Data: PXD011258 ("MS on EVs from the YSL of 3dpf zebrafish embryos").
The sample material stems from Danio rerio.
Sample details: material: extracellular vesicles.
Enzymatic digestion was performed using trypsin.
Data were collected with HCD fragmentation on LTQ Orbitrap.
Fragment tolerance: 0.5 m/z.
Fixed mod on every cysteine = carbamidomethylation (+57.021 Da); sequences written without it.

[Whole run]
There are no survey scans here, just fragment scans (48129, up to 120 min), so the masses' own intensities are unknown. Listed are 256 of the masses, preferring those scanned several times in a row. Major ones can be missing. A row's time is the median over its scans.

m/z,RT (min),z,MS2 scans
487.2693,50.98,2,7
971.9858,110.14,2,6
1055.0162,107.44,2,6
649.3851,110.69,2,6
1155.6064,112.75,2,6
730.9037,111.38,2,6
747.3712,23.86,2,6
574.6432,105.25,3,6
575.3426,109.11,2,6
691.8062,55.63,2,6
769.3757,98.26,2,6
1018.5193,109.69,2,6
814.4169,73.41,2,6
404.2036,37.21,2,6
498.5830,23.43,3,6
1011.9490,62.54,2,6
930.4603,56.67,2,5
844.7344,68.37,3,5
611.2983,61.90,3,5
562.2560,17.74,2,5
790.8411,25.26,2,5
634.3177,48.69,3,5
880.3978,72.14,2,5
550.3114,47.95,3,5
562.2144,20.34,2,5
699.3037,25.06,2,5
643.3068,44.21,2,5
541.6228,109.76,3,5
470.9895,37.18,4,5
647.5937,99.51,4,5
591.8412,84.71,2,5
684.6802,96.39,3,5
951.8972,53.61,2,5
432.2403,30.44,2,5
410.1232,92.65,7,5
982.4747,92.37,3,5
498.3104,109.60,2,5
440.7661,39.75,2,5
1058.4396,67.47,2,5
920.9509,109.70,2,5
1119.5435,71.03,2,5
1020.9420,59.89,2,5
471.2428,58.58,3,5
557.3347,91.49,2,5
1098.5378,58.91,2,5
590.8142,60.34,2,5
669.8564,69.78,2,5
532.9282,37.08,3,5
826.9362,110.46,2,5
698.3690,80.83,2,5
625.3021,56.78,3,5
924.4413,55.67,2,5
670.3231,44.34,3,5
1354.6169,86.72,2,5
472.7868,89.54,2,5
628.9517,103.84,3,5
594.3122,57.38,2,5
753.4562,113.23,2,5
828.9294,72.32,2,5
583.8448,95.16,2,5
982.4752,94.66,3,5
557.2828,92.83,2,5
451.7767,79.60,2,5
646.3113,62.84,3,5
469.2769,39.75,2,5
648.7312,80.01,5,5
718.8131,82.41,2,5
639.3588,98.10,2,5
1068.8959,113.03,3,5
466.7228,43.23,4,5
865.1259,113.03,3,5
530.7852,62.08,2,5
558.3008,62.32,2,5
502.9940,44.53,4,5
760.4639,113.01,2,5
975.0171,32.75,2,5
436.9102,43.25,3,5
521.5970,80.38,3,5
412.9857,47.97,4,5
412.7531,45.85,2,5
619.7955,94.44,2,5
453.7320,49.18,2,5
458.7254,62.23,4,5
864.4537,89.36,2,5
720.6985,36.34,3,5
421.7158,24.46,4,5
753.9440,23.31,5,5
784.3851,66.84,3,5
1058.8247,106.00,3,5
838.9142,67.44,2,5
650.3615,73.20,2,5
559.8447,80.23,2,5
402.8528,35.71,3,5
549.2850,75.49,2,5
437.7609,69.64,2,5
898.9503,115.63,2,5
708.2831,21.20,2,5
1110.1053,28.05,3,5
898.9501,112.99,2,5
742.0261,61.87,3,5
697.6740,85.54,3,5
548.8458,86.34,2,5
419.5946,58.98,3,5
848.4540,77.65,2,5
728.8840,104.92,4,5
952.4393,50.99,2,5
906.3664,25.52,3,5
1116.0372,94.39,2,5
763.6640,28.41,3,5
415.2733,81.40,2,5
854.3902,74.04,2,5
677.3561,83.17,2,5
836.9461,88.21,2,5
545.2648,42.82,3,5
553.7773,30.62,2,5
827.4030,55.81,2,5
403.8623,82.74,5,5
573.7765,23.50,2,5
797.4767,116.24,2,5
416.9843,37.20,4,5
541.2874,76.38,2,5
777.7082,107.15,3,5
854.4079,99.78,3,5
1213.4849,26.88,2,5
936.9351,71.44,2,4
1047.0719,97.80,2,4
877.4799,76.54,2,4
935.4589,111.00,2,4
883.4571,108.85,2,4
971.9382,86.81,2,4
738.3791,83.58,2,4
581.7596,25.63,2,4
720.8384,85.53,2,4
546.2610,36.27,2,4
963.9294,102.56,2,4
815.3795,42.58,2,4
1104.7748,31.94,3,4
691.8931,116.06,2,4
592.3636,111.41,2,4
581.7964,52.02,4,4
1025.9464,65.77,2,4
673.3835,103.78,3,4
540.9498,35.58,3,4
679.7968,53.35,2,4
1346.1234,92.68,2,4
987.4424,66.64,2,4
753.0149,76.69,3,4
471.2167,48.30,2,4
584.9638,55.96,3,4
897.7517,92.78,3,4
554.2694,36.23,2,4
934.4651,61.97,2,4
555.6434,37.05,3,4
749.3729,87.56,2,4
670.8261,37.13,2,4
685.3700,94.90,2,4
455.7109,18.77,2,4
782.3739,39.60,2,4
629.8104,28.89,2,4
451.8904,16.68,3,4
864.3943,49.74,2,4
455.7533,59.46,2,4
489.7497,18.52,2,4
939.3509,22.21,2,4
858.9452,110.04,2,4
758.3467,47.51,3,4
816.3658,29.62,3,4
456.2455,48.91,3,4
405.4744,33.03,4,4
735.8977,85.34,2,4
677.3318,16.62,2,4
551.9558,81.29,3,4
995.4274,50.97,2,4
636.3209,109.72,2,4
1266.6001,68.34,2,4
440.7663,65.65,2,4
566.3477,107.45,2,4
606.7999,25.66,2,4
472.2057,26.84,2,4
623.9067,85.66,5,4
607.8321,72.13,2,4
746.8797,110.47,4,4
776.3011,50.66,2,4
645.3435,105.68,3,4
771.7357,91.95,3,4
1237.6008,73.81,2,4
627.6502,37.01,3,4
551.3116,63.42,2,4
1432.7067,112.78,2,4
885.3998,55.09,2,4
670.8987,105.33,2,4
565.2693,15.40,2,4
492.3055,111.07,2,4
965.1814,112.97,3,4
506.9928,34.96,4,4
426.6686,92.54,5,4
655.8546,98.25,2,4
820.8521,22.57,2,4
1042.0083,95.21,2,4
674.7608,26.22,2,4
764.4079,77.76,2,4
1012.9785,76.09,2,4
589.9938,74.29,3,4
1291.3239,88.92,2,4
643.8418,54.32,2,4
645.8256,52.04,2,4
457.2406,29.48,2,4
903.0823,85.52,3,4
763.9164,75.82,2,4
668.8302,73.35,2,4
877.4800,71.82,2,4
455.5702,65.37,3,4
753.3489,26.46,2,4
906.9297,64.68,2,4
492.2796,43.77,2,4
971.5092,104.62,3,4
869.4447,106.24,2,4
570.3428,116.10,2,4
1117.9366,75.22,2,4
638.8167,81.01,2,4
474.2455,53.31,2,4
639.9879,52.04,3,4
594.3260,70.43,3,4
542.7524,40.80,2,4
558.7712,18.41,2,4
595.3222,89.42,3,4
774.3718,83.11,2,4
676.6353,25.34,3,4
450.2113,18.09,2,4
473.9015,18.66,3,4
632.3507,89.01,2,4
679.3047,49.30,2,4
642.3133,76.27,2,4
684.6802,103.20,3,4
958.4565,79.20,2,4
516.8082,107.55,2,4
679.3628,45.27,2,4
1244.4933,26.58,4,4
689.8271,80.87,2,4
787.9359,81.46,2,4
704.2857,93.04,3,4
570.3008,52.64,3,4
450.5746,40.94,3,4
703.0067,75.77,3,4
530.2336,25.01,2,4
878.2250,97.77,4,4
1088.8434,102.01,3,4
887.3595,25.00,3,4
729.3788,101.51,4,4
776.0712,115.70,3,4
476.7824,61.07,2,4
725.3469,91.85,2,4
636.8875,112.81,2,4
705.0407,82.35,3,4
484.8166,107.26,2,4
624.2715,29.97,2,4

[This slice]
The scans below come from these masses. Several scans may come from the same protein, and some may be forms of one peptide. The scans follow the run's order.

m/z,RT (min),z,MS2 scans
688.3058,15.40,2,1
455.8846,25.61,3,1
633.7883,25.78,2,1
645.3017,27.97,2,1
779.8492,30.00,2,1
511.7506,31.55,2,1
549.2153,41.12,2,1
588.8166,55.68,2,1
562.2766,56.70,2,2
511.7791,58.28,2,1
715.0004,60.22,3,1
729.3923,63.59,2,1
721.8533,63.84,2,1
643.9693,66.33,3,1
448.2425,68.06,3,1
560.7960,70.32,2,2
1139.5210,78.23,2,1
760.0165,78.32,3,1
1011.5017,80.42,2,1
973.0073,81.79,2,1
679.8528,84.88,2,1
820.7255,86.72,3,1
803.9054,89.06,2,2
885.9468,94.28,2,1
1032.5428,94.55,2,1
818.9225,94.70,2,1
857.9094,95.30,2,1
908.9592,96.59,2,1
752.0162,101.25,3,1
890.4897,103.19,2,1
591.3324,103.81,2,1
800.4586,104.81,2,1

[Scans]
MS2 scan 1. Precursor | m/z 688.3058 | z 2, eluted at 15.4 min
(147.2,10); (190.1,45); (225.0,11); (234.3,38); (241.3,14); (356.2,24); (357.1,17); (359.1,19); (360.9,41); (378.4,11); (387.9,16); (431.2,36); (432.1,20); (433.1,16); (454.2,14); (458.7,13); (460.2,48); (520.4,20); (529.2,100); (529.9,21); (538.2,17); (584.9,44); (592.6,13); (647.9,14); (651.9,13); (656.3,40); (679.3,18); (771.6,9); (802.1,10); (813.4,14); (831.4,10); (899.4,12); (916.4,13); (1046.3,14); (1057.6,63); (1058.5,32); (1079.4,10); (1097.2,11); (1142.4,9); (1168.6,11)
Assignment: [Acetyl]-M[Oxidation]EPEEKNPESK, probability 0.99
Labelled peaks: 147.2: y(1), 190.1: b(1), 234.3: y(2), 458.7: b(7)(2+), 460.2: y(4), 529.2: y(9)(2+), 584.9: y(10)-H2O(2+), 656.3: b(5)-H2O, 679.3: p-H2O(2+), 813.4: y(7)-H2O, 831.4: y(7), 899.4: b(7)-NH3, 916.4: b(7), 1057.6: y(9), 1058.5: y(9) M+1, 1142.4: b(9), 1168.6: y(10)-H2O

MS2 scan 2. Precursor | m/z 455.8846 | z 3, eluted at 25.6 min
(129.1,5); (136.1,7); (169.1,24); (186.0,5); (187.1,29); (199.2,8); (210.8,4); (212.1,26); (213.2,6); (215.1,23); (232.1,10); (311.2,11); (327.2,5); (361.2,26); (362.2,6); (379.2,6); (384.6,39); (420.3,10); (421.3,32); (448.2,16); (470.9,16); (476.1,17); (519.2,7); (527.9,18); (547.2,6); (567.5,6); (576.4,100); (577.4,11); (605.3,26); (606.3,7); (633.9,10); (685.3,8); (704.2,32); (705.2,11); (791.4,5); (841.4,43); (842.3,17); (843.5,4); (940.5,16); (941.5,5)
Assignment: VDPNVHVEDEGR, probability 0.99
Labelled peaks: 187.1: a(2), 215.1: b(2), 232.1: y(2), 361.2: y(3), 362.2: y(3) M+1, 384.6: y(10)(3+), 421.3: y(7)(2+), 470.9: y(8)(2+), 476.1: y(4), 527.9: y(9)(2+), 576.4: y(10)(2+), 605.3: y(5), 606.3: y(5) M+1, 633.9: y(11)(2+), 704.2: y(6), 705.2: y(6) M+1, 841.4: y(7), 842.3: y(7) M+1, 940.5: y(8), 941.5: y(8) M+1

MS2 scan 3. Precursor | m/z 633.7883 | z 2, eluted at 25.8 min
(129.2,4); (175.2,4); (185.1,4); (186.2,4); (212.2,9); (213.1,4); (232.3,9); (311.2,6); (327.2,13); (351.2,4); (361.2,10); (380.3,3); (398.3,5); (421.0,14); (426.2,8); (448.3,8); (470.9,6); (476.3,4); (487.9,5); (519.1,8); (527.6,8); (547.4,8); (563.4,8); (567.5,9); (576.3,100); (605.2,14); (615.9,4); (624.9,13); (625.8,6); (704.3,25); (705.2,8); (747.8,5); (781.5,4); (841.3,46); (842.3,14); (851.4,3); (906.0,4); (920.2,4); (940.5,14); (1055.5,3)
Against scan 2, the neutral mass is about 99.07 Da lighter. Shared peaks include that scan's y(4), y(5), y(6), y(7), y(7)(2+), y(8), y(8)(2+) and y(10)(2+).
Assignment: DPNVHVEDEGR, probability 0.99
Labelled peaks: 175.2: y(1), 185.1: a(2), 213.1: b(2), 232.3: y(2), 327.2: b(3), 361.2: y(3), 398.3: a(4), 421.0: y(7)(2+), 426.2: b(4), 470.9: y(8)(2+), 476.3: y(4), 563.4: b(5), 567.5: y(10)-H2O(2+), 576.3: y(10)(2+), 605.2: y(5), 624.9: p-H2O(2+), 704.3: y(6), 705.2: y(6) M+1, 841.3: y(7), 842.3: y(7) M+1, 940.5: y(8)

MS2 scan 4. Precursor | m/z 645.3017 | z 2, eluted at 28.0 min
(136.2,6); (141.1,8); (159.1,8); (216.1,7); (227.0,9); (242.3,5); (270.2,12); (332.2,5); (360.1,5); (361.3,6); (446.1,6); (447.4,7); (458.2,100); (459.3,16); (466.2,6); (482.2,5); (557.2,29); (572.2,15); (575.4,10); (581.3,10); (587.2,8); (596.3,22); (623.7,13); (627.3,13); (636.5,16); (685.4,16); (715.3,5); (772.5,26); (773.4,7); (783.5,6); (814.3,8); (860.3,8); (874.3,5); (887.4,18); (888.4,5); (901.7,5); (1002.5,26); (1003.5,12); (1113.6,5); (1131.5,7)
Assignment: ASEDDSQVPSVR, probability 0.99
Labelled peaks: 141.1: b(2)-H2O, 159.1: b(2), 270.2: b(3)-H2O, 361.3: y(3), 458.2: y(4), 459.3: y(4) M+1, 557.2: y(5), 587.2: b(6)-H2O, 636.5: p-H2O(2+), 685.4: y(6), 715.3: b(7)-H2O, 772.5: y(7), 773.4: y(7) M+1, 814.3: b(8)-H2O, 887.4: y(8), 888.4: y(8) M+1, 1002.5: y(9), 1003.5: y(9) M+1, 1113.6: y(10)-H2O, 1131.5: y(10)

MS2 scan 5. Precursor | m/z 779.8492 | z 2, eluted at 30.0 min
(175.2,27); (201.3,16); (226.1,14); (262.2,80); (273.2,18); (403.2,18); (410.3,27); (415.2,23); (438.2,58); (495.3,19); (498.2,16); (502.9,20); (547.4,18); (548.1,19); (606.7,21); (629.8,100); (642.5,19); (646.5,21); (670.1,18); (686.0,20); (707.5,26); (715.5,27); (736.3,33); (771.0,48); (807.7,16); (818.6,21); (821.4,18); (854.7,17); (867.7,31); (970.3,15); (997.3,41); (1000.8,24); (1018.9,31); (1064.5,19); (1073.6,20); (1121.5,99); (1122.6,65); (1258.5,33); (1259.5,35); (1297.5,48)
Assignment: SGGVHGEDCAVLDSR, probability 0.99
Labelled peaks: 175.2: y(1), 262.2: y(2), 273.2: a(4), 410.3: a(5), 438.2: b(5), 495.3: b(6), 629.8: y(11)(2+), 642.5: y(6)-H2O, 736.3: y(14)(2+), 771.0: p-H2O(2+), 970.3: b(10), 1064.5: y(9), 1121.5: y(10), 1122.6: y(10) M+1, 1258.5: y(11), 1297.5: b(13)

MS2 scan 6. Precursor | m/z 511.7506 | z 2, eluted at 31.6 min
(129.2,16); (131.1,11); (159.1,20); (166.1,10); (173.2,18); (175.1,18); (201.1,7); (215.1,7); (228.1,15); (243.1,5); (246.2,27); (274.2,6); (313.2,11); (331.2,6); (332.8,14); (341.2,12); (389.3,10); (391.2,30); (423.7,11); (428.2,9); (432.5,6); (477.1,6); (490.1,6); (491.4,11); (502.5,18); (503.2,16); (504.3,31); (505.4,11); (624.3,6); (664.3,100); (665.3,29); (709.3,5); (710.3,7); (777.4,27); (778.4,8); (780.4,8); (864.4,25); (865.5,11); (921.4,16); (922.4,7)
Assignment: TGSICISER, probability 0.99
Labelled peaks: 131.1: a(2), 159.1: b(2), 175.1: y(1), 228.1: b(3)-H2O, 246.2: b(3), 331.2: a(4), 332.8: y(5)(2+), 341.2: b(4)-H2O, 389.3: y(6)(2+), 391.2: y(3), 423.7: y(7)-H2O(2+), 504.3: y(4), 505.4: y(4) M+1, 664.3: y(5), 665.3: y(5) M+1, 777.4: y(6), 778.4: y(6) M+1, 864.4: y(7), 865.5: y(7) M+1, 921.4: y(8), 922.4: y(8) M+1

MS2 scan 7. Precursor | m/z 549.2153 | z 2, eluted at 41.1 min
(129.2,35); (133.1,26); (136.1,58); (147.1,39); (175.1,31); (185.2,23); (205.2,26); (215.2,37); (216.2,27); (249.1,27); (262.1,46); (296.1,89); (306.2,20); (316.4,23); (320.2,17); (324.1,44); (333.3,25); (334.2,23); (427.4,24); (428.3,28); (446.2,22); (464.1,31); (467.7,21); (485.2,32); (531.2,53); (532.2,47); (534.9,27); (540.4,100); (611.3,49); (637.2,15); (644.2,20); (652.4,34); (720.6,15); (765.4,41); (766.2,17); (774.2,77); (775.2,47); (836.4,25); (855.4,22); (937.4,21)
Assignment: CYYFSDDK, probability 0.99
Labelled peaks: 129.2: y(1)-H2O, 133.1: a(1), 136.1: Imm-Y, 147.1: y(1), 262.1: y(2), 296.1: a(2), 306.2: y(5)(2+) or b(2)-H2O, 324.1: b(2), 446.2: y(4)-H2O, 464.1: y(4), 540.4: p-H2O(2+), 611.3: y(5), 774.2: y(6), 775.2: y(6) M+1, 836.4: b(6), 937.4: y(7)

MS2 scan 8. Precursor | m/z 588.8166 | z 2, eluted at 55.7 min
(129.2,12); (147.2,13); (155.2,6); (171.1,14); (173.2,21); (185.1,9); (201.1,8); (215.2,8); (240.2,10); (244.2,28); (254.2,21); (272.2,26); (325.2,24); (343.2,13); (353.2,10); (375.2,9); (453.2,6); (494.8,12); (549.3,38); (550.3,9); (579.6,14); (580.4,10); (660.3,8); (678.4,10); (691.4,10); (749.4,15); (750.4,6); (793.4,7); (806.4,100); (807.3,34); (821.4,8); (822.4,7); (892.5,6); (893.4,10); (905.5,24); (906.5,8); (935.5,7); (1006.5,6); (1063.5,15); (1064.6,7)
Assignment: LGTVGAEPFSAK, probability 0.99
Labelled peaks: 129.2: y(1)-H2O, 147.2: y(1), 171.1: b(2), 201.1: y(2)-NH3, 244.2: a(3), 254.2: b(3)-H2O, 272.2: b(3), 343.2: a(4), 353.2: b(4)-H2O, 375.2: y(7)(2+), 453.2: y(9)(2+), 494.8: y(10)-H2O(2+), 549.3: y(5), 550.3: y(5) M+1, 660.3: y(6)-H2O, 678.4: y(6), 749.4: y(7), 750.4: y(7) M+1, 806.4: y(8), 807.3: y(8) M+1, 905.5: y(9), 906.5: y(9) M+1, 1006.5: y(10), 1063.5: y(11), 1064.6: y(11) M+1

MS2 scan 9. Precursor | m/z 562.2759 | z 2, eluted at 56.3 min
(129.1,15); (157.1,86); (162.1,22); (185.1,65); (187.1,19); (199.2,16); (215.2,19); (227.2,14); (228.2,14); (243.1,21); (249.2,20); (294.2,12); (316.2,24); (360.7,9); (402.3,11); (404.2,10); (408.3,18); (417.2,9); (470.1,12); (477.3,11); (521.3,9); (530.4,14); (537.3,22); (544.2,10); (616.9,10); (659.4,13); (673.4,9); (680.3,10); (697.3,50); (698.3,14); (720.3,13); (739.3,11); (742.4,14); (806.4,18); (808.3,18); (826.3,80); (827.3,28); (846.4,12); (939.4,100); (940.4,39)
Assignment: ALLECENFK, probability 0.98
Labelled peaks: 129.1: y(1)-H2O, 157.1: a(2), 185.1: b(2), 294.2: y(2), 408.3: y(3), 537.3: y(4), 680.3: y(5)-NH3, 697.3: y(5), 808.3: y(6)-H2O, 826.3: y(6), 827.3: y(6) M+1, 939.4: y(7), 940.4: y(7) M+1

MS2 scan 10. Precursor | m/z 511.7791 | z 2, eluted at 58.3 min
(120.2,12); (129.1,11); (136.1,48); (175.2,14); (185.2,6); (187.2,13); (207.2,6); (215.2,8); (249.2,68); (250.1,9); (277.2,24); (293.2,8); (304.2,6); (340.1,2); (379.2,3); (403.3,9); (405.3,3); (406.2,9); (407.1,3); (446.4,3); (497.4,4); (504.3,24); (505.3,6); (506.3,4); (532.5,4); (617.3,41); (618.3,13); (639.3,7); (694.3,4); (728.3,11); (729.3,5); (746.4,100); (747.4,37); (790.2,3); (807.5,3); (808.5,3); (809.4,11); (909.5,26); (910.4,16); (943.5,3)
Assignment: LYELTVER, probability 0.99
Labelled peaks: 136.1: Imm-Y, 175.2: y(1), 249.2: a(2), 277.2: b(2), 304.2: y(2), 403.3: y(3), 406.2: b(3), 407.1: b(3) M+1, 446.4: y(7)-H2O(2+), 504.3: y(4), 505.3: y(4) M+1, 617.3: y(5), 618.3: y(5) M+1, 728.3: y(6)-H2O, 746.4: y(6), 747.4: y(6) M+1, 909.5: y(7), 910.4: y(7) M+1

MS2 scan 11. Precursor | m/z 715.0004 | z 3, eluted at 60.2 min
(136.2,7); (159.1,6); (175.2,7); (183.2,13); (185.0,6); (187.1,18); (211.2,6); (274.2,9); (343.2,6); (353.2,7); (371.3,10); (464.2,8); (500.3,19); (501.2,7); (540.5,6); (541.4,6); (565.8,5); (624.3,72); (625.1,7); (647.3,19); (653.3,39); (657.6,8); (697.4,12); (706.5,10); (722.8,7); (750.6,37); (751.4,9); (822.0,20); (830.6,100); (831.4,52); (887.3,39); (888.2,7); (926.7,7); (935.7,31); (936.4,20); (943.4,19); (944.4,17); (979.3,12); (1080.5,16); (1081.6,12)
Assignment: ADSPLCGQAYHITNDEPVR, probability 0.99
Labelled peaks: 136.2: Imm-Y, 159.1: a(2), 175.2: y(1), 187.1: b(2), 274.2: y(2) or b(3), 343.2: a(4), 371.3: y(3), 500.3: y(4), 501.2: y(4) M+1, 624.3: y(16)(3+), 653.3: y(17)(3+), 657.6: b(12)(2+) or y(11)(2+), 750.6: y(13)(2+), 830.6: y(14)(2+) or y(7), 887.3: y(15)(2+) or b(16)(2+), 935.7: y(16)(2+) or b(17)(2+), 943.4: y(8), 979.3: y(17)(2+), 1080.5: y(9), 1081.6: y(9) M+1

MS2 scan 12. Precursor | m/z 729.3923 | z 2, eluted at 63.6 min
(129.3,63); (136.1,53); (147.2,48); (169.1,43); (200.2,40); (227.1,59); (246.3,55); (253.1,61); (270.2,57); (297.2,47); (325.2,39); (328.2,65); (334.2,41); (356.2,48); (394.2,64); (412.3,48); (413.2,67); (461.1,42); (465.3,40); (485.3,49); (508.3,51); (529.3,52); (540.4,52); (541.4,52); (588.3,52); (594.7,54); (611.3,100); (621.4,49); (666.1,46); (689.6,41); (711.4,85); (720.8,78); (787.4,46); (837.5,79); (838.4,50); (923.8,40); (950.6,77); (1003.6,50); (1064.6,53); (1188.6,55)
Assignment: IRPEDIIINCSK, probability 0.99
Labelled peaks: 147.2: y(1), 270.2: b(2), 394.2: y(3), 508.3: y(4), 611.3: b(5), 621.4: y(5), 720.8: p-H2O(2+), 837.5: b(7), 838.4: b(7) M+1, 950.6: b(8), 1064.6: b(9), 1188.6: y(10)

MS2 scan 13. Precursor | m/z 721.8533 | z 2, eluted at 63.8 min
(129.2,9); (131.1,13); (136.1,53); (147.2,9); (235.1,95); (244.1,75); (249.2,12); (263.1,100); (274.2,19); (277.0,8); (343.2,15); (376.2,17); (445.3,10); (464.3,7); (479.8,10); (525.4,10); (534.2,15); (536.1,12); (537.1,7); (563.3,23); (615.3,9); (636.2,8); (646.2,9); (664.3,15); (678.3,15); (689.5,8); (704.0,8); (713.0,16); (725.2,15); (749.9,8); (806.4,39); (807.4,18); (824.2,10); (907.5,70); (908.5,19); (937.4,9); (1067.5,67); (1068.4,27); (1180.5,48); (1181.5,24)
Assignment: VYLCTGADGYVPK, probability 0.99
Labelled peaks: 136.1: Imm-Y, 147.2: y(1), 235.1: a(2), 244.1: y(2), 263.1: b(2), 343.2: y(3), 376.2: b(3), 445.3: y(9)-H2O(2+), 525.4: y(10)-H2O(2+), 534.2: y(10)(2+), 536.1: b(4), 563.3: y(5), 678.3: y(6), 713.0: p-H2O(2+), 806.4: y(8), 807.4: y(8) M+1, 907.5: y(9), 908.5: y(9) M+1, 937.4: b(9), 1067.5: y(10), 1068.4: y(10) M+1, 1180.5: y(11)

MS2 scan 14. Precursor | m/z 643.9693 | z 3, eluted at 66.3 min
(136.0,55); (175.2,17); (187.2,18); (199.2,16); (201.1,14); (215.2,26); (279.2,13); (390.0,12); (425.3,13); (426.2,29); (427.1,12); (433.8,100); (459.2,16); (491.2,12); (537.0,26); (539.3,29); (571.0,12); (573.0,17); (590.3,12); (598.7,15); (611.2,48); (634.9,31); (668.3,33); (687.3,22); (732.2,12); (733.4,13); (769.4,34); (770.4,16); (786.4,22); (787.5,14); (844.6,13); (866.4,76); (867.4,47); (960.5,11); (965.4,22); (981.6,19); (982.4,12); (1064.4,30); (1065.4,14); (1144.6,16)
Assignment: VPMGNMGVYDPTEIHNR, probability 0.99
Labelled peaks: 136.0: Imm-Y, 175.2: y(1), 426.2: y(3), 433.8: y(7)(2+), 491.2: y(8)(2+), 539.3: y(4), 611.2: y(16)(3+), 668.3: y(5), 687.3: b(7), 769.4: y(6), 770.4: y(6) M+1, 786.4: b(8), 787.5: b(8) M+1, 866.4: y(7), 981.6: y(8), 982.4: y(8) M+1, 1064.4: b(10), 1065.4: b(10) M+1, 1144.6: y(9)

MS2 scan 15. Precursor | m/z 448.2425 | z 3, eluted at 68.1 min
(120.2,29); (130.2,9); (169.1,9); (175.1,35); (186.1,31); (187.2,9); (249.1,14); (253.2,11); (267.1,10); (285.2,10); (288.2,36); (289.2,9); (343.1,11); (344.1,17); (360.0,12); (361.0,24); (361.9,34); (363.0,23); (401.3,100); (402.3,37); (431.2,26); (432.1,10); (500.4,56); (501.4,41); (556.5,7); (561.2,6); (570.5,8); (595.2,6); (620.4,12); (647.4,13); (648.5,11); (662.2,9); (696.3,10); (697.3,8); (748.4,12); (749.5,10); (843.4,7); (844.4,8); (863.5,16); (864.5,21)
Assignment: NVEHDTFVLIR, probability 0.99
Labelled peaks: 175.1: y(1), 186.1: a(2), 288.2: y(2), 343.1: b(3), 401.3: y(3), 402.3: y(3) M+1, 500.4: y(4), 595.2: b(5), 647.4: y(5), 696.3: b(6), 748.4: y(6), 843.4: b(7), 863.5: y(7)

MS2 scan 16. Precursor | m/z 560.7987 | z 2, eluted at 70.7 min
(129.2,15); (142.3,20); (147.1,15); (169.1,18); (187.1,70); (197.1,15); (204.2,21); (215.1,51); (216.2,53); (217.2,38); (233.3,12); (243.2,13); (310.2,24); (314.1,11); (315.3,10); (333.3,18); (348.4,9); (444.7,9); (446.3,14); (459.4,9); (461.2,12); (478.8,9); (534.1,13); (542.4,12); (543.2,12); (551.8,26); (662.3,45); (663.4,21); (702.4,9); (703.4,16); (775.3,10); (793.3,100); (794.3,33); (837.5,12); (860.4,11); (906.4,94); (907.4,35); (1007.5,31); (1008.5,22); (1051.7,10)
Assignment: LTIMTDIEGK, probability 0.99
Labelled peaks: 147.1: y(1), 187.1: a(2), 197.1: b(2)-H2O, 204.2: y(2), 215.1: b(2), 310.2: b(3)-H2O, 333.3: y(3), 444.7: y(8)-H2O(2+), 446.3: y(4), 459.4: b(4), 542.4: b(5)-H2O, 551.8: p-H2O(2+), 662.3: y(6), 663.4: y(6) M+1, 775.3: y(7)-H2O, 793.3: y(7), 794.3: y(7) M+1, 906.4: y(8), 907.4: y(8) M+1, 1007.5: y(9), 1008.5: y(9) M+1

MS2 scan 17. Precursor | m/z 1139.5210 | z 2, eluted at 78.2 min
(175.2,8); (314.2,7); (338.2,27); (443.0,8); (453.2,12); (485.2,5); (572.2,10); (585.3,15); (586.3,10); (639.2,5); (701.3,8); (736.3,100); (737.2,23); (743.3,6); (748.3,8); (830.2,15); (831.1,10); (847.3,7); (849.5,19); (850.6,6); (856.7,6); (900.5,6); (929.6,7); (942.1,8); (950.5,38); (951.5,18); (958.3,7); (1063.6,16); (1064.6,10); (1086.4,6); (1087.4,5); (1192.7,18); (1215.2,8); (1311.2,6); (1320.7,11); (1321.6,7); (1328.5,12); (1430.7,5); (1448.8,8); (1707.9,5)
Assignment: SPEEEEEQQEITLPSVDYR, probability 0.99
Labelled peaks: 175.2: y(1), 314.2: b(3), 338.2: y(2), 443.0: b(4), 453.2: y(3), 572.2: b(5), 639.2: y(5), 701.3: b(6), 736.3: y(6), 737.2: y(6) M+1, 830.2: b(7), 831.1: b(7) M+1, 849.5: y(7), 850.6: y(7) M+1, 950.5: y(8), 951.5: y(8) M+1, 958.3: b(8), 1063.6: y(9), 1064.6: y(9) M+1, 1086.4: b(9), 1087.4: b(9) M+1, 1192.7: y(10), 1320.7: y(11), 1321.6: y(11) M+1, 1328.5: b(11), 1430.7: y(12)-H2O, 1448.8: y(12)

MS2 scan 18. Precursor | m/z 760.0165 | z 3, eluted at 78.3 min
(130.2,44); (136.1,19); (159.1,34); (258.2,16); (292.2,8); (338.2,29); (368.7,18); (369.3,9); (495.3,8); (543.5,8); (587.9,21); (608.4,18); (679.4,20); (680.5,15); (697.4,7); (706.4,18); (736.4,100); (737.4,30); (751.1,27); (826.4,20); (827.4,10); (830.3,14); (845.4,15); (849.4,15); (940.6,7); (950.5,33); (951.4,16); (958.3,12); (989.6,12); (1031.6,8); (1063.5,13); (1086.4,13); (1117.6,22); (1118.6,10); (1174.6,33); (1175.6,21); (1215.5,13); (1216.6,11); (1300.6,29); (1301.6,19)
Same neutral mass as scan 17, at another charge and at about the same time. The peaks in common include scan 17's b(7), b(8), b(9), y(2), y(6), y(7), y(8) and y(9).
Assignment: SPEEEEEQQEITLPSVDYR, probability 0.90
Labelled peaks: 136.1: Imm-Y, 338.2: y(2), 368.7: y(6)(2+), 543.5: b(9)(2+), 587.9: y(10)-H2O(2+), 608.4: b(10)(2+), 706.4: b(12)-H2O(2+), 736.4: y(6), 737.4: y(6) M+1, 830.3: b(7), 845.4: y(14)-NH3(2+) or y(14)-H2O(2+), 849.4: y(7), 950.5: y(8), 951.4: y(8) M+1, 958.3: b(8), 1063.5: y(9), 1086.4: b(9), 1215.5: b(10), 1216.6: b(10) M+1

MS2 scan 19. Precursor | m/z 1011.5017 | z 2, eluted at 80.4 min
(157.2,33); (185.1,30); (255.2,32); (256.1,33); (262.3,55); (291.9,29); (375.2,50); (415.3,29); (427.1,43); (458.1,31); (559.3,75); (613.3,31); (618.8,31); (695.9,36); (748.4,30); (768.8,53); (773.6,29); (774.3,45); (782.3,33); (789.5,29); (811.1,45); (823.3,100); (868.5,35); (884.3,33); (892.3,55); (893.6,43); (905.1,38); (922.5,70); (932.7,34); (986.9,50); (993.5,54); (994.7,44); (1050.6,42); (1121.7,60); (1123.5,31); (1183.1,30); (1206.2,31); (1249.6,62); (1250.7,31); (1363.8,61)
Assignment: AIACDQNQAQVYTALIDK, probability 0.99
Labelled peaks: 157.2: a(2), 185.1: b(2), 256.1: b(3), 262.3: y(2), 375.2: y(3), 559.3: y(5), 773.6: b(7), 823.3: y(7), 884.3: b(8)-NH3 or y(15)(2+), 922.5: y(8), 1050.6: y(9), 1121.7: y(10), 1249.6: y(11), 1250.7: y(11) M+1, 1363.8: y(12)

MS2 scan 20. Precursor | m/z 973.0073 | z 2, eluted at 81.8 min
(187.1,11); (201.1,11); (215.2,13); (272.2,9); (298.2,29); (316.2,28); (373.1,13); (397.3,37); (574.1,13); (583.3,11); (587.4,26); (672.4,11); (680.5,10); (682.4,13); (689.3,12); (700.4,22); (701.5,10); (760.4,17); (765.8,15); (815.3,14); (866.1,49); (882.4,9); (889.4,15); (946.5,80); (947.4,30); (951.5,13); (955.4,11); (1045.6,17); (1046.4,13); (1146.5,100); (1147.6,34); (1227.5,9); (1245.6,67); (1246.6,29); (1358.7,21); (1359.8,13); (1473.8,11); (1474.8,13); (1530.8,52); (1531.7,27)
Assignment: DVTVGDIVTVGECRPLSK, probability 0.99
Labelled peaks: 187.1: a(2), 215.2: b(2), 298.2: b(3)-H2O, 316.2: b(3), 397.3: b(4)-H2O, 574.1: y(10)(2+), 587.4: b(6), 672.4: a(7), 682.4: b(7)-H2O, 700.4: b(7), 701.5: b(7) M+1, 760.4: y(6), 765.8: y(14)(2+), 866.1: y(16)(2+), 882.4: b(9)-H2O, 889.4: y(7), 946.5: y(8), 947.4: y(8) M+1, 1045.6: y(9), 1046.4: y(9) M+1, 1146.5: y(10), 1147.6: y(10) M+1, 1245.6: y(11), 1246.6: y(11) M+1, 1358.7: y(12), 1359.8: y(12) M+1, 1473.8: y(13), 1530.8: y(14), 1531.7: y(14) M+1

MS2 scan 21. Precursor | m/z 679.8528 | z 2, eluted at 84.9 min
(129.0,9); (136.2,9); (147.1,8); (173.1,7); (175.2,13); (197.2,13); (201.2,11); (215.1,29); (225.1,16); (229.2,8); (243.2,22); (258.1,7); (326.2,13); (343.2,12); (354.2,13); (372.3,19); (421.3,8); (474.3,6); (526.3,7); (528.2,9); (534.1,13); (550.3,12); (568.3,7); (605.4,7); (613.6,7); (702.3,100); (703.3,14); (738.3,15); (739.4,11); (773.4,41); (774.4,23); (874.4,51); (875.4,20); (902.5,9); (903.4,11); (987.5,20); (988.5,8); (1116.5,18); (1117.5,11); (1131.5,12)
Assignment: ELEIRNM[Oxidation]LDLP, probability 0.99
Labelled peaks: 215.1: a(2), 225.1: b(2)-H2O, 229.2: y(2), 243.2: b(2), 326.2: y(3)-H2O, 354.2: b(3)-H2O, 372.3: b(3), 738.3: b(6)-NH3, 874.4: y(7), 875.4: y(7) M+1, 902.5: b(7), 987.5: y(8), 988.5: y(8) M+1, 1116.5: y(9), 1117.5: y(9) M+1

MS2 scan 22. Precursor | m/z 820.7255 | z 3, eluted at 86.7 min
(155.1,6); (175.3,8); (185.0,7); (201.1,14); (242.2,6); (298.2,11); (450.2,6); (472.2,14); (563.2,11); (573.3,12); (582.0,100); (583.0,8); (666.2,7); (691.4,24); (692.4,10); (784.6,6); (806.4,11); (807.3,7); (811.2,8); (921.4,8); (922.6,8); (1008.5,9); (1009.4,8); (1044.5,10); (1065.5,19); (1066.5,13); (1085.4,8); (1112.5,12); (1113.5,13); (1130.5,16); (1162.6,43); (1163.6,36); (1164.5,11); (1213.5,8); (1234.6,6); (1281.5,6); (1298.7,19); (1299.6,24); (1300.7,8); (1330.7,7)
Assignment: EVSIVFHCASPAPGSDDGALFQR, probability 0.90
Labelled peaks: 175.3: y(1), 201.1: a(2), 298.2: b(3)-H2O, 450.2: y(3), 563.2: y(4), 573.3: y(11)-NH3(2+) or y(11)-H2O(2+), 582.0: y(11)(2+), 666.2: y(13)(2+), 691.4: y(6), 692.4: y(6) M+1, 806.4: y(7), 807.3: y(7) M+1, 921.4: y(8), 1008.5: y(9), 1065.5: y(10), 1066.5: y(10) M+1, 1112.5: b(10)-H2O, 1113.5: b(10)-NH3, 1130.5: b(10), 1162.6: y(11), 1163.6: y(11) M+1, 1298.7: b(12), 1330.7: y(13)

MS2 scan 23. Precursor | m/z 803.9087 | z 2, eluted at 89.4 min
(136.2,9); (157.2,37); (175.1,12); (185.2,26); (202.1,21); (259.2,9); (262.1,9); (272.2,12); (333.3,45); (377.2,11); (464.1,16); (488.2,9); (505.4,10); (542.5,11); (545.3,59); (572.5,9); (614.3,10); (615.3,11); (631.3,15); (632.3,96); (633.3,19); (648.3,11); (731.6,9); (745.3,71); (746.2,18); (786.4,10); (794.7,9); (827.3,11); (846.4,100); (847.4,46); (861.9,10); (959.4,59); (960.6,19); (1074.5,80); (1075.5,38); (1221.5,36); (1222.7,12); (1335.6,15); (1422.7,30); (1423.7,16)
Assignment: ALSNFDLTLSPDGTR, probability 0.99
Labelled peaks: 157.2: a(2), 175.1: y(1), 185.2: b(2), 259.2: y(2)-NH3, 272.2: b(3), 333.3: y(3), 505.4: a(5), 545.3: y(5), 614.3: y(6)-H2O, 615.3: y(6)-NH3, 631.3: b(6)-NH3, 632.3: y(6), 633.3: y(6) M+1, 648.3: b(6), 745.3: y(7), 746.2: y(7) M+1, 794.7: p-H2O(2+), 846.4: y(8), 847.4: y(8) M+1, 959.4: y(9), 960.6: y(9) M+1, 1074.5: y(10), 1075.5: y(10) M+1, 1221.5: y(11), 1222.7: y(11) M+1, 1335.6: y(12), 1422.7: y(13), 1423.7: y(13) M+1

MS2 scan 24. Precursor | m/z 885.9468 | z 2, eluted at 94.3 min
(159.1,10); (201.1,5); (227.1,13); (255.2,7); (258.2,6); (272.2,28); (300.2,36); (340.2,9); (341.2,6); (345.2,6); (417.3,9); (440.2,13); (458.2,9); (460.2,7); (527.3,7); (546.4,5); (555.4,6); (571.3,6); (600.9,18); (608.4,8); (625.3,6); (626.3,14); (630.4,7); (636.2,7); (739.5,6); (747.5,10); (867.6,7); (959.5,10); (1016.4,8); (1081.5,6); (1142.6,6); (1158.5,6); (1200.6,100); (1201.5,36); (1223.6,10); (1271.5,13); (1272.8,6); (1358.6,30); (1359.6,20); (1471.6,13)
Assignment: WLISAPSGPDGVTSPMR, probability 0.95
Labelled peaks: 272.2: a(2), 300.2: b(2), 571.3: b(5), 600.9: y(12)(2+), 636.2: y(13)(2+), 747.5: y(7), 959.5: y(9), 1016.4: y(10), 1081.5: b(11), 1200.6: y(12), 1201.5: y(12) M+1, 1271.5: y(13), 1358.6: y(14), 1359.6: y(14) M+1, 1471.6: y(15)

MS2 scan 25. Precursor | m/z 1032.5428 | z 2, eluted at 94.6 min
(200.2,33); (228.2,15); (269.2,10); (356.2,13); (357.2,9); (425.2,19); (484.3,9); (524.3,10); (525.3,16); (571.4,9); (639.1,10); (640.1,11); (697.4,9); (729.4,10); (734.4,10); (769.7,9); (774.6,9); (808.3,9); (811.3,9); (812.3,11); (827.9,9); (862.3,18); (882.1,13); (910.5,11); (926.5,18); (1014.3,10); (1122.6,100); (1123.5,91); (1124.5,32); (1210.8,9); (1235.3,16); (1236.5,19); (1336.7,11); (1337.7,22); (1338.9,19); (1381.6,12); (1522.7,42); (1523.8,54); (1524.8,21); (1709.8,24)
Assignment: NIQSVGETLPYQYSPVLR, probability 0.99
Labelled peaks: 200.2: a(2), 228.2: b(2), 356.2: b(3), 425.2: b(4)-H2O, 484.3: y(4), 524.3: b(5)-H2O, 525.3: b(5)-NH3, 571.4: y(5), 734.4: y(6), 811.3: b(8)-H2O or y(14)(2+), 812.3: b(8)-NH3, 862.3: y(7), 1122.6: y(9), 1336.7: y(11), 1522.7: y(13)

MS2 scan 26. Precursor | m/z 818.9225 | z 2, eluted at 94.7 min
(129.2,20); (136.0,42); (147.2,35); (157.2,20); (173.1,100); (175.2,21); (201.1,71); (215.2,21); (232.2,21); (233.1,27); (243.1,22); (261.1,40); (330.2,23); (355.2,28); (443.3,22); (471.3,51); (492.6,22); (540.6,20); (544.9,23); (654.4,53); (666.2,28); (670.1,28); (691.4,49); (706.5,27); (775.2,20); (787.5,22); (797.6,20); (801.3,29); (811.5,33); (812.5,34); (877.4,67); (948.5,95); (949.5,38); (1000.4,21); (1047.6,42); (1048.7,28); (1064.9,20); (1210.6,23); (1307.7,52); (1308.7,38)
Assignment: TVEPYVAWGYPNLK, probability 0.99
Labelled peaks: 129.2: y(1)-H2O, 136.0: Imm-Y, 147.2: y(1), 173.1: a(2), 201.1: b(2), 243.1: y(2)-NH3, 330.2: b(3), 471.3: y(4), 654.4: y(11)(2+), 691.4: y(6), 877.4: y(7), 948.5: y(8), 949.5: y(8) M+1, 1047.6: y(9), 1048.7: y(9) M+1, 1210.6: y(10), 1307.7: y(11), 1308.7: y(11) M+1

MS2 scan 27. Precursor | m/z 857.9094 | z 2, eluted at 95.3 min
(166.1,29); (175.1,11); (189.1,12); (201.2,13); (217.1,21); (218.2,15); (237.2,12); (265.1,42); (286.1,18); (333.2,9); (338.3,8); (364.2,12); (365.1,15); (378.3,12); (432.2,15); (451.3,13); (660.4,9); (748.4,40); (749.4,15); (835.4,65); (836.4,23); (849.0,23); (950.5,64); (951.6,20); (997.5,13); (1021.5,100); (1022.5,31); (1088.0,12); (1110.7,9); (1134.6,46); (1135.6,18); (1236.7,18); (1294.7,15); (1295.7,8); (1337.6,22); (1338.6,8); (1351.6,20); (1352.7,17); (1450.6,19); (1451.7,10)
Assignment: SEFGCLADSPSLLYR, probability 0.99
Labelled peaks: 175.1: y(1), 189.1: a(2), 217.1: b(2), 338.3: y(2), 364.2: b(3), 451.3: y(3), 748.4: y(6), 749.4: y(6) M+1, 835.4: y(7), 836.4: y(7) M+1, 849.0: p-H2O(2+), 950.5: y(8), 951.6: y(8) M+1, 1021.5: y(9), 1022.5: y(9) M+1, 1134.6: y(10), 1135.6: y(10) M+1, 1294.7: y(11), 1295.7: y(11) M+1, 1351.6: y(12), 1352.7: y(12) M+1

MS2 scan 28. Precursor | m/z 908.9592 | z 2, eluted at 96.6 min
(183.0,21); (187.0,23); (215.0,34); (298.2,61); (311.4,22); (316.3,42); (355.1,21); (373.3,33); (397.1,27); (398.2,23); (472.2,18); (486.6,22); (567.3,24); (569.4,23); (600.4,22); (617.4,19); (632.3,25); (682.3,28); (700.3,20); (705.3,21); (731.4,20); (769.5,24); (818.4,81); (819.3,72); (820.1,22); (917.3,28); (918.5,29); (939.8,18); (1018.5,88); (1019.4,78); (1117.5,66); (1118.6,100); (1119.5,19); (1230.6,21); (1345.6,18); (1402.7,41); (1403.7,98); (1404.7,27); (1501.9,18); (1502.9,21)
Relative to scan 20, this peptide measures about 128.10 Da lighter. The peaks in common include scan 20's b(2) and b(7). Moved by the same mass: scan 20's y(6) to 632.3 (y(5) here), y(8) to 818.4 (y(7) here), y(9) to 917.3 (y(8) here), y(10) to 1018.5 (y(9) here), y(11) to 1117.5 (y(10) here).
Assignment: DVTVGDIVTVGECRPLS, probability 0.99
Labelled peaks: 187.0: a(2), 215.0: b(2), 298.2: b(3)-H2O or y(3)-H2O, 316.3: y(3) or b(3), 397.1: b(4)-H2O, 472.2: b(5) or y(4), 569.4: b(6)-H2O, 632.3: y(5), 682.3: b(7)-H2O, 700.3: b(7), 818.4: y(7), 917.3: y(8), 1018.5: y(9), 1117.5: y(10), 1230.6: y(11), 1345.6: y(12) or b(13), 1402.7: y(13), 1501.9: y(14) or b(14)

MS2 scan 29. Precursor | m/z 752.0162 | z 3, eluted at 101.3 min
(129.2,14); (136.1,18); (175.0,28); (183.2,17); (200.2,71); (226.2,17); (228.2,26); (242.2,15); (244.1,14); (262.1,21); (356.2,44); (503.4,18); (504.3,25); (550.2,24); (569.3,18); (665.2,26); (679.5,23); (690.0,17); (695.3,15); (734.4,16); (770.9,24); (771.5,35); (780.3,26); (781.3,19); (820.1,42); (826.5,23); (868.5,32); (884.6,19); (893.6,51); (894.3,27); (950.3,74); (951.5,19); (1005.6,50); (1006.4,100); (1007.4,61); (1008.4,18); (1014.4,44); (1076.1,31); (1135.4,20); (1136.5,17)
Assignment: NLQLFMEDKEPEDDLFDR, probability 0.99
Labelled peaks: 175.0: y(1), 200.2: a(2), 228.2: b(2), 356.2: b(3), 550.2: y(4), 665.2: y(5), 690.0: y(11)(2+), 780.3: y(6), 820.1: y(13)(2+), 893.6: y(14)(2+), 950.3: y(15)(2+), 1006.4: y(8), 1007.4: y(8) M+1, 1014.4: y(16)(2+), 1135.4: y(9), 1136.5: y(9) M+1

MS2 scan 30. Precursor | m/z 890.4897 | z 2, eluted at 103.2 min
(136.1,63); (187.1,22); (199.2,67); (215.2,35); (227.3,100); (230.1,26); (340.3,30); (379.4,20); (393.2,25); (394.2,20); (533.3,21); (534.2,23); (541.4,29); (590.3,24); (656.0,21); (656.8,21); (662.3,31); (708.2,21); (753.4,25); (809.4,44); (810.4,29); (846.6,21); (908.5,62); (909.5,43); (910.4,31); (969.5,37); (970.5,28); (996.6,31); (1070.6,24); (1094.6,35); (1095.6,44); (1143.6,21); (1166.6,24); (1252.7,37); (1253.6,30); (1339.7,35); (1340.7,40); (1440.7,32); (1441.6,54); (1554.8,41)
Assignment: LILTSSASVVFEGTDIK, probability 0.99
Labelled peaks: 199.2: a(2), 227.3: b(2), 340.3: b(3), 533.3: y(5), 662.3: y(6), 809.4: y(7), 810.4: y(7) M+1, 908.5: y(8), 909.5: y(8) M+1, 1094.6: y(10), 1252.7: y(12), 1253.6: y(12) M+1, 1339.7: y(13), 1440.7: y(14)

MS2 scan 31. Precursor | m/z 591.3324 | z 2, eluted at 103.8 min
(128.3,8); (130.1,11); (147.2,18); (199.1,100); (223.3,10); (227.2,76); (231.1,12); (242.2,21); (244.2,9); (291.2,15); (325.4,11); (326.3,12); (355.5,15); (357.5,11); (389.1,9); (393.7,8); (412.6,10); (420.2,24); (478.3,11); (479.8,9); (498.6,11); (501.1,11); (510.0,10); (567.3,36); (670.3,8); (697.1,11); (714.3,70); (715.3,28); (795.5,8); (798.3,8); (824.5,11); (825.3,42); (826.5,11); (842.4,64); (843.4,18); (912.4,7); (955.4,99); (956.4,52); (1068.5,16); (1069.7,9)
Assignment: LLIQFFEGSK, probability 0.99
Labelled peaks: 130.1: y(1)-NH3, 147.2: y(1), 199.1: a(2), 227.2: b(2), 291.2: y(3), 420.2: y(4), 478.3: y(8)(2+), 567.3: y(5), 714.3: y(6), 715.3: y(6) M+1, 842.4: y(7), 843.4: y(7) M+1, 955.4: y(8), 956.4: y(8) M+1, 1068.5: y(9), 1069.7: y(9) M+1

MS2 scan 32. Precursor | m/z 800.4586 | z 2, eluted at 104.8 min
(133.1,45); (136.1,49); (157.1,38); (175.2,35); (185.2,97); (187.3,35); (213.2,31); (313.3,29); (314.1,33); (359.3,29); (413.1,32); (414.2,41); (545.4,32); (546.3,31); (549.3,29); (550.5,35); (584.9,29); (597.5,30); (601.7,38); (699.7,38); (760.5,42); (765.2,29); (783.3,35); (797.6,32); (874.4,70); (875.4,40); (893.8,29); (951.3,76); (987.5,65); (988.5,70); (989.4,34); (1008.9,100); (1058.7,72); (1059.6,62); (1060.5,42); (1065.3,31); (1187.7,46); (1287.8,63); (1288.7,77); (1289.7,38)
Assignment: ALQTQALDTLSVLAR, probability 0.99
Labelled peaks: 157.1: a(2) or y(1)-H2O, 175.2: y(1), 185.2: b(2), 313.3: b(3), 359.3: y(3), 414.2: b(4), 545.4: y(5), 584.9: y(11)-H2O(2+), 765.2: y(14)(2+), 874.4: y(8), 875.4: y(8) M+1, 987.5: y(9), 1058.7: y(10), 1287.8: y(12)

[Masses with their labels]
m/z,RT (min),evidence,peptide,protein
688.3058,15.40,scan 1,[Acetyl]-M[Oxidation]EPEEKNPESK,slc44a2
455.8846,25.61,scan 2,VDPNVHVEDEGR,lman2lb
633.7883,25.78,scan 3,DPNVHVEDEGR,lman2lb
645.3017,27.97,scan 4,ASEDDSQVPSVR,galnt1
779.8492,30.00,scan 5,SGGVHGEDCAVLDSR,cldc1
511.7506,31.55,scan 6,TGSICISER,frem2a
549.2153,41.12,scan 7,CYYFSDDK,cldc1
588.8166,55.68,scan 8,LGTVGAEPFSAK,frem2a
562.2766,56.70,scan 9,ALLECENFK,gstp1.2
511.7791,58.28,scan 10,LYELTVER,lman2lb
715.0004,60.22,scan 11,ADSPLCGQAYHITNDEPVR,nsdhl
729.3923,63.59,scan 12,IRPEDIIINCSK,top1a
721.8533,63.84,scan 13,VYLCTGADGYVPK,frem2a
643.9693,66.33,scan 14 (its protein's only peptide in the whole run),VPMGNMGVYDPTEIHNR,cnih4 (rests on one peptide)
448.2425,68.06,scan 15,NVEHDTFVLIR,lman2lb
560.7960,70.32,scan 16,LTIMTDIEGK,lman2lb
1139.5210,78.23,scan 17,SPEEEEEQQEITLPSVDYR,lman2lb
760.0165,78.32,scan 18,SPEEEEEQQEITLPSVDYR,lman2lb
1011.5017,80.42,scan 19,AIACDQNQAQVYTALIDK,ubr1
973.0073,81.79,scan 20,DVTVGDIVTVGECRPLSK,rps11
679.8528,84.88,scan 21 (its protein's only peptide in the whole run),ELEIRNM[Oxidation]LDLP,gltpd2a (rests on one peptide)
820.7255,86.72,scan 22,EVSIVFHCASPAPGSDDGALFQR,nsdhl
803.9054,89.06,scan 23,ALSNFDLTLSPDGTR,frem2a
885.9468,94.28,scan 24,WLISAPSGPDGVTSPMR,frem2a
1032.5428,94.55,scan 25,NIQSVGETLPYQYSPVLR,frem2a
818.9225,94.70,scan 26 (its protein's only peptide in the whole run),TVEPYVAWGYPNLK,rpl7l1 (rests on one peptide)
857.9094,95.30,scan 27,SEFGCLADSPSLLYR,frem2a
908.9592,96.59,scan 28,DVTVGDIVTVGECRPLS,rps11
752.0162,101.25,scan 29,NLQLFMEDKEPEDDLFDR,top1a
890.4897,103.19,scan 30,LILTSSASVVFEGTDIK,nsdhl
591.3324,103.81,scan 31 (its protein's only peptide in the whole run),LLIQFFEGSK,slc35b1 (rests on one peptide)
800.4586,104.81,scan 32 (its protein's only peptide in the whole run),ALQTQALDTLSVLAR,ipo4 (rests on one peptide)

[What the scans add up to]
- Scans 2, 3, 10, 15, 16, 17 and 18: 6 peptides of Lectin, mannose-binding 2-like b (lman2lb, Q08C89). These scans cover residues 212-222, 228-237 and 277-315 of its 354 residues.
- Scans 5 and 7: 2 peptides of Si:ch211-154o6.6 protein (cldc1, A4IG84). These scans cover residues 135-142 and 223-237 of its 263 residues.
- Scans 6, 8, 13, 23, 24, 25 and 27: 7 peptides of FRAS1-related extracellular matrix protein 2a isoform X1 (frem2a, A0ACD6B5C5). These scans cover residues 2361-2369, 2379-2395, 2458-2469, 2504-2518, 2546-2563, 2869-2881 and 2887-2901 of its 3119 residues.
- Scans 11, 22 and 30: 3 peptides of Sterol-4-alpha-carboxylate 3-dehydrogenase, decarboxylating isoform X1 (nsdhl, A0AC58H6B7). These scans cover residues 119-141, 162-178 and 278-296 of its 395 residues.
- Scans 12 and 29: 2 peptides of DNA topoisomerase I (top1a, Q1ED17). These scans cover residues 370-381 and 543-560 of its 758 residues.
- Scans 20 and 28: 2 peptides of Small ribosomal subunit protein uS17 (rps11, Q7ZV05). These scans cover residues 120-137 of its 159 residues.